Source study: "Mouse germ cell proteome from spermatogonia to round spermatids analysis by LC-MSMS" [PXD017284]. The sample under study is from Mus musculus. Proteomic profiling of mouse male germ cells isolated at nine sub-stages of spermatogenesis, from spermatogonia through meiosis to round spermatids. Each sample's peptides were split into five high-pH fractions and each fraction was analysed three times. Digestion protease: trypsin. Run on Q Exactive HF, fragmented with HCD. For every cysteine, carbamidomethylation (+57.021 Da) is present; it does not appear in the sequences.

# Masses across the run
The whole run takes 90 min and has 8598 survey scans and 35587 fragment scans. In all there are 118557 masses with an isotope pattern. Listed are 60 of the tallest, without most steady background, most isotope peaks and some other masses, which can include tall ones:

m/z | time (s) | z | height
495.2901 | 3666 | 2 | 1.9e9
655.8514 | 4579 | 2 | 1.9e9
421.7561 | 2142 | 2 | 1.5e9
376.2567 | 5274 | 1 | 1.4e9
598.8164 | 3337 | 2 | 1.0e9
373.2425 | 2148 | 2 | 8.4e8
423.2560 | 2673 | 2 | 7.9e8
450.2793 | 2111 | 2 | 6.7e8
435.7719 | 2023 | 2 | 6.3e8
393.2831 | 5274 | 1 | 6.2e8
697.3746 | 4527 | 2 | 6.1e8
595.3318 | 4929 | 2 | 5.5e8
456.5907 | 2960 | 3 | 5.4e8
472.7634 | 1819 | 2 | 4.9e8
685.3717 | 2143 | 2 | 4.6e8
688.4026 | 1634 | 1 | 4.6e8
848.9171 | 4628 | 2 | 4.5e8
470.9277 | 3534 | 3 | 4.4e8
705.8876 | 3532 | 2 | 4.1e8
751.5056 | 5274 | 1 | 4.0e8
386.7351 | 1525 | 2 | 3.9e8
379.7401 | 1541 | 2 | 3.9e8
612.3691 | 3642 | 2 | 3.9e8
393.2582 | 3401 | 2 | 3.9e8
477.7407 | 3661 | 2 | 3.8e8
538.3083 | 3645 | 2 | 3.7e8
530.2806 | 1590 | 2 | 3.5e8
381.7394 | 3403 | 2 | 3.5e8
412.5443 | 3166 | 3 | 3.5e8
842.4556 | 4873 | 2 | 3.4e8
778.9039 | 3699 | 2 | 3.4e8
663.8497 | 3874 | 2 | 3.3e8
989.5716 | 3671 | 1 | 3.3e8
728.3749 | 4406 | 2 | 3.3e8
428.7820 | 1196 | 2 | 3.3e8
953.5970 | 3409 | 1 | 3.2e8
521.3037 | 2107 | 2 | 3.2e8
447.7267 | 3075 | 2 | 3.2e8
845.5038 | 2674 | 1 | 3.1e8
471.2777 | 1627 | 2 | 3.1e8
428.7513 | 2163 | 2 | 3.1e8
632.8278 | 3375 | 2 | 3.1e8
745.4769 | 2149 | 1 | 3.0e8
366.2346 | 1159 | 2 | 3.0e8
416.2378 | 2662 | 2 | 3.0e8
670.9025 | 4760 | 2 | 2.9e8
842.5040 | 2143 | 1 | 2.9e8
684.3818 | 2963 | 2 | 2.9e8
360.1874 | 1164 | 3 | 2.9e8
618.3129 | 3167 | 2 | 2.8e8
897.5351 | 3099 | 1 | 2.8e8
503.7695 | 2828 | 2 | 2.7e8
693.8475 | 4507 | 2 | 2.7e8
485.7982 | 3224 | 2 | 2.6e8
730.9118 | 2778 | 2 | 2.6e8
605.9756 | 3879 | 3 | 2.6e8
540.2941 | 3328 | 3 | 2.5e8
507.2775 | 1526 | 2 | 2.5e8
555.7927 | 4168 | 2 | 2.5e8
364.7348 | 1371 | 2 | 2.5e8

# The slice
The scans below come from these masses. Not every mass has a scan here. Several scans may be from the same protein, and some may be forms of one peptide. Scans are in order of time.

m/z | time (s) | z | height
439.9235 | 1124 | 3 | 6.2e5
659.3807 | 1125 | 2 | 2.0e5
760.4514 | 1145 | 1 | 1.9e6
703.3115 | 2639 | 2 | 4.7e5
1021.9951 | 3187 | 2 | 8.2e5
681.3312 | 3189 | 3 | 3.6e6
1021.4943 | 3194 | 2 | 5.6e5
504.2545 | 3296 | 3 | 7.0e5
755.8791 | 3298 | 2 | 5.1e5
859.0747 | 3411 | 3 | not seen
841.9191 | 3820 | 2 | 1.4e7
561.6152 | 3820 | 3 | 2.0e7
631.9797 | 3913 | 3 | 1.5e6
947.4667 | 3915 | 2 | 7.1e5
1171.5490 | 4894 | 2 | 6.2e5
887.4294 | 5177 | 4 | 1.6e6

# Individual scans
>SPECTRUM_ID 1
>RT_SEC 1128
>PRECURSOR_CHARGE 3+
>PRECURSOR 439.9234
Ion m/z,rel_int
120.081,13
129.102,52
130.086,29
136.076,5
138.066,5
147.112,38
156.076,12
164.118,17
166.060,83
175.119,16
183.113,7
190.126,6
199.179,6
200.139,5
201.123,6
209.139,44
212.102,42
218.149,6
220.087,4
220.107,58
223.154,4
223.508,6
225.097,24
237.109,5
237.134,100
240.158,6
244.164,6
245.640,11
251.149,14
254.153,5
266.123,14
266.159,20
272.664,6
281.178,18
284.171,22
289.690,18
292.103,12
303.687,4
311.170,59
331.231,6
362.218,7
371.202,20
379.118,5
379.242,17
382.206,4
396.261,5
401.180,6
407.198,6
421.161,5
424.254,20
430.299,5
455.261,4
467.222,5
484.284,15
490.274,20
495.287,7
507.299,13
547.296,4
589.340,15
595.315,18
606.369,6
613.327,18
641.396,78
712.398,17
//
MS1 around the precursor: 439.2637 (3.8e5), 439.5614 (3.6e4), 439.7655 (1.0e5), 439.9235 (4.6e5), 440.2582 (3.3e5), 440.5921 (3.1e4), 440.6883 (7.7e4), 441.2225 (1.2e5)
Candidate: KLHQVVELSHK
Estimated confidence: confident
Lower-ranked matches: -
From: Mitotic checkpoint serine/threonine-protein kinase BUB1 (Bub1, O08901)
Identified fragments: y1-H2O = 129.102, y1 = 147.112, y1-NH3 = 130.086, y2 = 284.171, b4-NH3 = 490.274, y2-H2O = 266.159, y3 = 371.202, y5 = 613.327, y5-H2O = 595.315, y6 = 712.398, b3 = 379.242, y4 = 484.284, b5-NH3 = 589.340, b4 = 507.299, b4-NH3++ = 245.640, b3-NH3 = 362.218, b3++ = 190.126, b5 = 606.369, int ELSH = 467.222, b4++ = 254.153, b5++ = 303.687

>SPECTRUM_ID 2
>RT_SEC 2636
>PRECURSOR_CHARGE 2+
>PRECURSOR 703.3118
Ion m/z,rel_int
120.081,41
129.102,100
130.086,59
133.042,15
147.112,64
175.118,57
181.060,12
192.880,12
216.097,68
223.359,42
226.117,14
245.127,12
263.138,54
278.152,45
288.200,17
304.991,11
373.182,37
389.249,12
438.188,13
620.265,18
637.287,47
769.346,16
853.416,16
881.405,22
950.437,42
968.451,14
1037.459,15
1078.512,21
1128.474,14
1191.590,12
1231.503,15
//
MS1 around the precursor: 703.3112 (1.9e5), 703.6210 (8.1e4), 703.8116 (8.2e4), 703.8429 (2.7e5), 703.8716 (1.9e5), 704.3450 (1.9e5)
Candidate: RTDYTPFSCMK
Estimated confidence: confident
Lower-ranked matches: -
From: DNA primase large subunit (Prim2, P33610)
Identified fragments: y1-H2O = 129.102, y1 = 147.112, y1-NH3 = 130.086, b5 = 637.287, y2 = 278.152, b8-H2O = 950.437, immonium F = 120.081, b3 = 373.182, b7 = 881.405, b5-NH3 = 620.265, y6 = 769.346, a7 = 853.416, y10-H2O = 1231.503, immonium C(cam) = 133.042, b9 = 1128.474, b8 = 968.451, y3 = 438.188, int PF = 245.127

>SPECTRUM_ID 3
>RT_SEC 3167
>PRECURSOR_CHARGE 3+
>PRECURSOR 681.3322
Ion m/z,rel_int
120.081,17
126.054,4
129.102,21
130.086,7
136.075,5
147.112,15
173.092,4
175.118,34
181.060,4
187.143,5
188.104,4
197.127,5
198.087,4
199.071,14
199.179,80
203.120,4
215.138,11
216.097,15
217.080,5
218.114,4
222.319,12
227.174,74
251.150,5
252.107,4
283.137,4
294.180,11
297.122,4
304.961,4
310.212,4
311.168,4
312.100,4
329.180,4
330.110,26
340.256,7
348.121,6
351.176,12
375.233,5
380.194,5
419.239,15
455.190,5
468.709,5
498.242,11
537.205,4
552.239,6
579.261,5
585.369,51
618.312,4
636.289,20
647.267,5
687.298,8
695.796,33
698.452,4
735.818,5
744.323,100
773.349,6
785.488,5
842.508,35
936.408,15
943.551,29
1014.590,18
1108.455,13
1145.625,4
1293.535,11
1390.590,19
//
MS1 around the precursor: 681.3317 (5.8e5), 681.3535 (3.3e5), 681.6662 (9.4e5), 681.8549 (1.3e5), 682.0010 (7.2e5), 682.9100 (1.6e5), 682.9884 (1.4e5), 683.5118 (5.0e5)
Candidate: IILTNPPGQGDYHGCPFR
Estimated confidence: confident
Lower-ranked matches: -
From: DNA primase large subunit (Prim2, P33610)
Identified fragments: y13++ = 744.323, a2 = 199.179, b2 = 227.174, y1 = 175.118, y12++ = 695.796, y5 = 636.289, y12 = 1390.590, immonium F = 120.081, y7 = 936.408, y3 = 419.239, int TN = 216.097, y9 = 1108.455, int LT = 215.138, y11 = 1293.535, b3 = 340.256, y6 = 773.349, int PPGQGD = 552.239, y4 = 579.261, immonium Y = 136.075, int LT-H2O = 197.127, y13-NH3++ = 735.818, y7++ = 468.709, y11++ = 647.267, int LT-CO = 187.143, int LTN = 329.180, int LTN-H2O = 311.168, int PGQ = 283.137, int TN-H2O = 198.087, int TN-CO = 188.104

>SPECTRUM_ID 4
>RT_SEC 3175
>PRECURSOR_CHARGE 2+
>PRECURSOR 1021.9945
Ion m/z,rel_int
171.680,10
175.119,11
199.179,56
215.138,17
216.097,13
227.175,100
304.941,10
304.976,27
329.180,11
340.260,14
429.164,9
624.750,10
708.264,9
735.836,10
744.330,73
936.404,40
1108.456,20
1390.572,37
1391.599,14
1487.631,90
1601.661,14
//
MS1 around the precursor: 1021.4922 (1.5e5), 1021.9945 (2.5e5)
Candidate: IILTNPPGQGDYHGCPFR picked at isotope +1
Estimated confidence: probable
Lower-ranked matches: -
From: DNA primase large subunit (Prim2, P33610)
Identified fragments: b2 = 227.175, y13 = 1487.631, y13++ = 744.330, a2 = 199.179, y7 = 936.404, y12 = 1390.572, y9 = 1108.456, int LT = 215.138, b3 = 340.260, y14 = 1601.661, int TN = 216.097, y1 = 175.119, int LTN = 329.180

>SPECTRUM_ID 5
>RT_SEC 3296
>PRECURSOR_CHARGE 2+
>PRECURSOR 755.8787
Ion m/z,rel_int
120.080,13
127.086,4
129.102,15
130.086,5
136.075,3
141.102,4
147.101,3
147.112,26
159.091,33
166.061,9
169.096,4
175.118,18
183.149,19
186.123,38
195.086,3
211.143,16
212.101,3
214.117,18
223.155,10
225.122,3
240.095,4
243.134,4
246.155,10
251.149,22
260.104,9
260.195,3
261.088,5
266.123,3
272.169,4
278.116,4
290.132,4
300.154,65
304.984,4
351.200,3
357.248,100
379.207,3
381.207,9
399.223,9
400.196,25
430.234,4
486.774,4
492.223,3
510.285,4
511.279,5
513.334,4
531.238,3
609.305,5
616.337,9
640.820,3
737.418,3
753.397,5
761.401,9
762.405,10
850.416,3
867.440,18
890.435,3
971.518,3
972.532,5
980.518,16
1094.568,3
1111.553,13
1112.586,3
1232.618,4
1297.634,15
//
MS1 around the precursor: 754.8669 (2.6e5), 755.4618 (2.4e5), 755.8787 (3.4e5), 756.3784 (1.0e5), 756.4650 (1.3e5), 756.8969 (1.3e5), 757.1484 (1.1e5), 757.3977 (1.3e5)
Candidate: NVWMINHLQEAR
Estimated confidence: confident
Lower-ranked matches: -
From: Palmitoyltransferase ZDHHC17 (Zdhhc17, Q80TN5)
Identified fragments: a2 = 186.123, immonium W = 159.091, b3 = 400.196, y7 = 867.440, y1 = 175.118, b2 = 214.117, y8 = 980.518, y10 = 1297.634, y9 = 1111.553, y2 = 246.155, y5 = 616.337, y6 = 753.397, b4 = 531.238, y7-NH3 = 850.416, int HLQ = 379.207

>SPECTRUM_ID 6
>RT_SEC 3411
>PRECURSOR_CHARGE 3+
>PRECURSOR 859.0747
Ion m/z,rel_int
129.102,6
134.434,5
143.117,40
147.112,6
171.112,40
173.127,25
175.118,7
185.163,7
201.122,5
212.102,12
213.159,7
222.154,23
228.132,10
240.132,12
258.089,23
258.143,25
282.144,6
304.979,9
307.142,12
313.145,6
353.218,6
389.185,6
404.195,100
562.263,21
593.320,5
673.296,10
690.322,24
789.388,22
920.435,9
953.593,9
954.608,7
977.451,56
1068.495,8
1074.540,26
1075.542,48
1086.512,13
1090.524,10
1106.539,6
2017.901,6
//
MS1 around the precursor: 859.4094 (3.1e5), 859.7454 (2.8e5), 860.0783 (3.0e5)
Candidate: VASINDFHTTPNTSLGMVQGTPCK
Estimated confidence: confident
Lower-ranked matches: -
From: Mitotic checkpoint serine/threonine-protein kinase BUB1 (Bub1, O08901)
Identified fragments: y3 = 404.195, y9 = 977.451, b2 = 171.112, a2 = 143.117, b3 = 258.143, int SI-CO = 173.127, y6 = 690.322, int PC = 258.089, y7 = 789.388, y5 = 562.263, b10 = 1086.512, int PN = 212.102, b3-H2O = 240.132, y2 = 307.142, y10 = 1090.524, y6-NH3 = 673.296, int IN = 228.132, y8 = 920.435, b10-H2O = 1068.495, b4-H2O = 353.218, y1-H2O = 129.102, y1 = 147.112, int SLGM = 389.185, int SI = 201.122

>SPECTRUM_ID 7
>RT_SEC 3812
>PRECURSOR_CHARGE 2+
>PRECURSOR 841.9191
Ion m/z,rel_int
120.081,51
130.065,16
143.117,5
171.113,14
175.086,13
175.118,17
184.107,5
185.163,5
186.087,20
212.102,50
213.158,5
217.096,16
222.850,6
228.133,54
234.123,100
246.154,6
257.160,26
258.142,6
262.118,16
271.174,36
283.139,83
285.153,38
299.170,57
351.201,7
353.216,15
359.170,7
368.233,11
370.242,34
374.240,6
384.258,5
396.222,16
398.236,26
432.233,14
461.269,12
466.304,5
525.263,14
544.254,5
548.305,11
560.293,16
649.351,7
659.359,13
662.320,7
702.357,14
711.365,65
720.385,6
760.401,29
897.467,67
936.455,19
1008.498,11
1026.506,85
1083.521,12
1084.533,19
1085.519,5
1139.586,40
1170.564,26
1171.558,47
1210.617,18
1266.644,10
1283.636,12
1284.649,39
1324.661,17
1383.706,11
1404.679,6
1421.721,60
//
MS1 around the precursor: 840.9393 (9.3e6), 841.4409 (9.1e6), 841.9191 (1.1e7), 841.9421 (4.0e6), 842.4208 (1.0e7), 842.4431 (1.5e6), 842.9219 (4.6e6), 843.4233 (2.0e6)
Candidate: NFPNAIEHTVQWAR
Estimated confidence: confident
Lower-ranked matches: -
From: Ubiquitin-like modifier-activating enzyme 1 Y (Uba1y, P31254)
Identified fragments: a2 = 234.123, y8 = 1026.506, int PNA = 283.139, y7 = 897.467, y12++ = 711.365, y12 = 1421.721, immonium F = 120.081, int PN = 212.102, y9 = 1139.586, y6 = 760.401, int NA = 186.087, y10 = 1210.617, y1 = 175.118, y11 = 1324.661, int PNAI = 396.222, y4 = 560.293, b2 = 262.118, y12-H2O++ = 702.357, int PNAIE = 525.263, y3 = 432.233, y5 = 659.359, y8-H2O = 1008.498, int PNAIEH = 662.320, b3 = 359.170, y2 = 246.154, y12-NH3 = 1404.679, int PN-CO = 184.107, b5 = 544.254
Probable second peptide in the scan: LGGAVLSFSEATSSVQK/2 at m/z 840.94, with b2 = 171.113, b3 = 228.133, b4 = 299.170, y3 = 374.240, b5 = 398.236, y4 = 461.269, y5 = 548.305, y6 = 649.351, y7 = 720.385, y9 = 936.455, y10 = 1083.521, y11 = 1170.564, y12 = 1283.636

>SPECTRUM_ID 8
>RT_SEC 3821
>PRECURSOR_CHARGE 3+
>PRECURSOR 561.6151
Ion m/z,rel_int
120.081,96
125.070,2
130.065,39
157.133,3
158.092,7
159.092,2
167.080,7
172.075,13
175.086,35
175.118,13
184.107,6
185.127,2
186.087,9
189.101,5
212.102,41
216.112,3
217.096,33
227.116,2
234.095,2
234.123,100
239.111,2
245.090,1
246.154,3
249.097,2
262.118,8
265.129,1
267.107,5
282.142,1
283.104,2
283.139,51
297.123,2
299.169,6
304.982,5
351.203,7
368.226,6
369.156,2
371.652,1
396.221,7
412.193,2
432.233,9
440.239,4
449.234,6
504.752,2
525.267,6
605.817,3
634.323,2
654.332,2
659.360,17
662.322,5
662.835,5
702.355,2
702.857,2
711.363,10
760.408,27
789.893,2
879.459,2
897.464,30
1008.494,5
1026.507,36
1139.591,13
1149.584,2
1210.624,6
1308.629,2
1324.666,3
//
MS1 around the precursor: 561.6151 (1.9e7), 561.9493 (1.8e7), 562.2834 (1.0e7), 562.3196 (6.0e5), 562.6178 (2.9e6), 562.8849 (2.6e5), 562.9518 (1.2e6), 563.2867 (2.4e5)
Same neutral mass as scan 7, at another charge and at about the same time. Shared peaks include scan 7's y5, y6, y7, y8, y9, y10, y11 and y12++.
Candidate: NFPNAIEHTVQWAR
Estimated confidence: confident
Lower-ranked matches: -
From: Ubiquitin-like modifier-activating enzyme 1 Y (Uba1y, P31254)
Identified fragments: a2 = 234.123, immonium F = 120.081, int PNA = 283.139, int PN = 212.102, y8 = 1026.507, y7 = 897.464, y6 = 760.408, y5 = 659.360, y1 = 175.118, y9 = 1139.591, y12++ = 711.363, y3 = 432.233, int NA = 186.087, b2 = 262.118, y1-NH3 = 158.092, int PNAI = 396.221, int PN-CO = 184.107, y10 = 1210.624, int NAI = 299.169, int PNAIE = 525.267, y7++ = 449.234, y11++ = 662.835, y8-H2O = 1008.494, int PNAIEH = 662.322, int EH = 267.107, y11 = 1324.666, int AI-CO = 157.133, y10++ = 605.817, y2 = 246.154, immonium W = 159.092, y7-H2O = 879.459, int EH-H2O = 249.097, y8-H2O++ = 504.752, y12-NH3++ = 702.857, y11-NH3++ = 654.332, int HT = 239.111, y12-H2O++ = 702.355, int AI = 185.127, b2-NH3 = 245.090

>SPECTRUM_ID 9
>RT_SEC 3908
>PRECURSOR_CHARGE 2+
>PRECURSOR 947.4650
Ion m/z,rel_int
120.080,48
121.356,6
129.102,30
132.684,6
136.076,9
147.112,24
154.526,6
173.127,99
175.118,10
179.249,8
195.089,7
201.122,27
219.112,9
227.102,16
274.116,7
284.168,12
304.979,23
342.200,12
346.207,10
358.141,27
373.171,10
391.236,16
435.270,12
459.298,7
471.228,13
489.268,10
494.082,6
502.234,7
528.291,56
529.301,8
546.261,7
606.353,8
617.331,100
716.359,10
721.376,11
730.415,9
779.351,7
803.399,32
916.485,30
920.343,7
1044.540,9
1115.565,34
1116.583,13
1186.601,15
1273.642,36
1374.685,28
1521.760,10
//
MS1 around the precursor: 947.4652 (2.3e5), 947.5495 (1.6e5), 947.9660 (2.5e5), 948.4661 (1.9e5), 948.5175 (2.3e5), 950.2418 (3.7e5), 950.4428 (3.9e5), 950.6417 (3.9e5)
Candidate: SIGDFTSAAQLSSTPFHK
Estimated confidence: confident
Lower-ranked matches: -
From: Mitotic checkpoint serine/threonine-protein kinase BUB1 (Bub1, O08901)
Identified fragments: a2 = 173.127, y4 = 528.291, immonium F = 120.080, y12 = 1273.642, y10 = 1115.565, y7 = 803.399, y1-H2O = 129.102, y8 = 916.485, y13 = 1374.685, b2 = 201.122, y1 = 147.112, y11 = 1186.601, y2 = 284.168, b4 = 373.171, y14 = 1521.760, y6 = 716.359, y9 = 1044.540, b5-H2O = 502.234, b8 = 779.351

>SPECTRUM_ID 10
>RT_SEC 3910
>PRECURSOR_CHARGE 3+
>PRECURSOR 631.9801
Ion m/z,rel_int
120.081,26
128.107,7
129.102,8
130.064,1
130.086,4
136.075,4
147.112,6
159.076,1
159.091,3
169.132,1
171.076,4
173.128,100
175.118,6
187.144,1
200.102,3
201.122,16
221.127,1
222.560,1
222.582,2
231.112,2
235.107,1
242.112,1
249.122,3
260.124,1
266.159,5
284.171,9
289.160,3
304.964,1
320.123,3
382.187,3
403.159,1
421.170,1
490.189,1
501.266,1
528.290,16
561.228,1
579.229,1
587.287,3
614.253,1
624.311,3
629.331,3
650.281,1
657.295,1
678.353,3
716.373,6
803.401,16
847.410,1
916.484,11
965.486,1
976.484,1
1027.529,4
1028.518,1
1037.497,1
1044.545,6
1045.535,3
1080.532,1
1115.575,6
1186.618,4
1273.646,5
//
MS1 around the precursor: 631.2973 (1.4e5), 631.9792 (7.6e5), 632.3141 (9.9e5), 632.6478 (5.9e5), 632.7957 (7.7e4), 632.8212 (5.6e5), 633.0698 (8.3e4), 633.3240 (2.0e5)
Same neutral mass as scan 9, in a different charge state and at about the same time. Shared peaks include scan 9's y4, y6, y7, y8, y9, y10, y11 and y12.
Candidate: SIGDFTSAAQLSSTPFHK
Estimated confidence: confident
Lower-ranked matches: -
From: Mitotic checkpoint serine/threonine-protein kinase BUB1 (Bub1, O08901)
Identified fragments: a2 = 173.128, immonium F = 120.081, b2 = 201.122, y7 = 803.401, y4 = 528.290, y8 = 916.484, y2 = 284.171, y1-H2O = 129.102, y1 = 147.112, y10 = 1115.575, y6 = 716.373, y9 = 1044.545, y12 = 1273.646, y2-H2O = 266.159, y11 = 1186.618, y1-NH3 = 130.086, int AQ = 200.102, int FT = 249.122, int GDF = 320.123, y5 = 629.331, int PFH = 382.187, int FT-H2O = 231.112, int FT-CO = 221.127, int GDFT = 421.170, int SA = 159.076, y16++ = 847.410, int TSA = 260.124, int TSA-H2O = 242.112

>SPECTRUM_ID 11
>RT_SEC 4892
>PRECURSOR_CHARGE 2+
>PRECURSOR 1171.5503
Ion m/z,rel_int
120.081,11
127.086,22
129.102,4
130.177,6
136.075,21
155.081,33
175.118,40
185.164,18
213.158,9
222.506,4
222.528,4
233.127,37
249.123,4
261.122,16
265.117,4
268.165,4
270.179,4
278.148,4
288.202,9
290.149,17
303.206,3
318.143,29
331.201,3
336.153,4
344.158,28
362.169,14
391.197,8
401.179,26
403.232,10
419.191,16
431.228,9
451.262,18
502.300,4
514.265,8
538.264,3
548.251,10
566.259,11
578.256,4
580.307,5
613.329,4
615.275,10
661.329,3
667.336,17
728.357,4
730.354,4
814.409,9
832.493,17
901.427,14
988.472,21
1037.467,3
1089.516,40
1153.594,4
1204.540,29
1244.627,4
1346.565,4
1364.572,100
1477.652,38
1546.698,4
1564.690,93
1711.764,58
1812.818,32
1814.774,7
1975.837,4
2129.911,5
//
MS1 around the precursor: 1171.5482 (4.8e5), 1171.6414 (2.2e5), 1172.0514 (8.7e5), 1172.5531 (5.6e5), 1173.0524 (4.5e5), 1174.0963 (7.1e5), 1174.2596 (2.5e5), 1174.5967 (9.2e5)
Candidate: VLGPYTFSICDTSSFSEYIR
Estimated confidence: confident
Lower-ranked matches: -
From: Ubiquitin-like modifier-activating enzyme 1 Y (Uba1y, P31254)
Identified fragments: y11 = 1364.572, y13 = 1564.690, y14 = 1711.764, y9 = 1089.516, y1 = 175.118, y12 = 1477.652, int PY-CO = 233.127, int GP = 155.081, y15 = 1812.818, y10 = 1204.540, int GPY = 318.143, int PYT-H2O = 344.158, int GP-CO = 127.086, immonium Y = 136.075, y8 = 988.472, a2 = 185.164, y3 = 451.262, y5 = 667.336, int PY = 261.122, int GPYT = 419.191, int PYT = 362.169, y7 = 901.427, immonium F = 120.081, int LGPY = 431.228, y6 = 814.409, y2 = 288.202, b2 = 213.158, y18 = 2129.911, y4 = 580.307, b6-H2O = 613.329, int LGP = 268.165, y11-H2O = 1346.565, int TF = 249.123, int TFS = 336.153, int YT = 265.117, b3 = 270.179

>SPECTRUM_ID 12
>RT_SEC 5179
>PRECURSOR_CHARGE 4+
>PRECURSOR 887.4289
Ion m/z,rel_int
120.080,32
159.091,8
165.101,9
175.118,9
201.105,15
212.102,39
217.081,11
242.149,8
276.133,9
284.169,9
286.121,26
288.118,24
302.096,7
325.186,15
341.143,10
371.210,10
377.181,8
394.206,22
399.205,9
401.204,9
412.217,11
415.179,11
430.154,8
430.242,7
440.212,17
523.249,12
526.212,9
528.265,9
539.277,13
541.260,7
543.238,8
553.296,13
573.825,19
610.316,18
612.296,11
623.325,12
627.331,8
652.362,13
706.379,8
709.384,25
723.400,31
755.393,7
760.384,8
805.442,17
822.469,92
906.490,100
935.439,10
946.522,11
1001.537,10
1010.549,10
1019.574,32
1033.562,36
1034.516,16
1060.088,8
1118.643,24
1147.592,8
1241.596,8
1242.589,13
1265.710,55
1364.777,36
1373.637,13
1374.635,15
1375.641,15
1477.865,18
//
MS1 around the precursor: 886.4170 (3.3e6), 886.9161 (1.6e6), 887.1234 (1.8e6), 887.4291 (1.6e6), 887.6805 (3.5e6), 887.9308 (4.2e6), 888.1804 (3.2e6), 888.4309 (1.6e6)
Candidate: unassigned

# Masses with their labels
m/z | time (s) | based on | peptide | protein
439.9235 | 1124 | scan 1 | KLHQVVELSHK | Bub1
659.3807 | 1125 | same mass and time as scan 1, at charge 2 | KLHQVVELSHK | Bub1
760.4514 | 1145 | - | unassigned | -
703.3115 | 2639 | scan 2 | RTDYTPFSCMK | Prim2
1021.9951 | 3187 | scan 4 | IILTNPPGQGDYHGCPFR picked at isotope +1 | Prim2
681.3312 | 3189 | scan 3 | IILTNPPGQGDYHGCPFR | Prim2
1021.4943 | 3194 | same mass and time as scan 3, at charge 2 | IILTNPPGQGDYHGCPFR | Prim2
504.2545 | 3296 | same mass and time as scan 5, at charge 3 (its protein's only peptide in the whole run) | NVWMINHLQEAR | Zdhhc17 (rests on one peptide)
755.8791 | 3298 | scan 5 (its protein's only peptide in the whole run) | NVWMINHLQEAR | Zdhhc17 (rests on one peptide)
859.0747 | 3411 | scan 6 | VASINDFHTTPNTSLGMVQGTPCK | Bub1
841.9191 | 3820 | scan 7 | NFPNAIEHTVQWAR | Uba1y
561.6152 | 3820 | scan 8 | NFPNAIEHTVQWAR | Uba1y
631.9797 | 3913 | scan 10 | SIGDFTSAAQLSSTPFHK | Bub1
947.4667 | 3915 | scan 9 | SIGDFTSAAQLSSTPFHK | Bub1
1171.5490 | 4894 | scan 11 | VLGPYTFSICDTSSFSEYIR | Uba1y
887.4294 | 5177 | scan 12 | unassigned | -

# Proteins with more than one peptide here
- Scans 1, 6, 9 and 10: 3 peptides of Mitotic checkpoint serine/threonine-protein kinase BUB1 (Bub1, O08901). These scans cover residues 298-308, 420-443 and 582-599 of its 1058 residues.
- Scans 2, 3 and 4: 2 peptides of DNA primase large subunit (Prim2, P33610). These scans cover residues 359-387 of its 505 residues.
- Scans 7, 8 and 11: 2 peptides of Ubiquitin-like modifier-activating enzyme 1 Y (Uba1y, P31254). These scans cover residues 268-287 and 635-648 of its 1058 residues.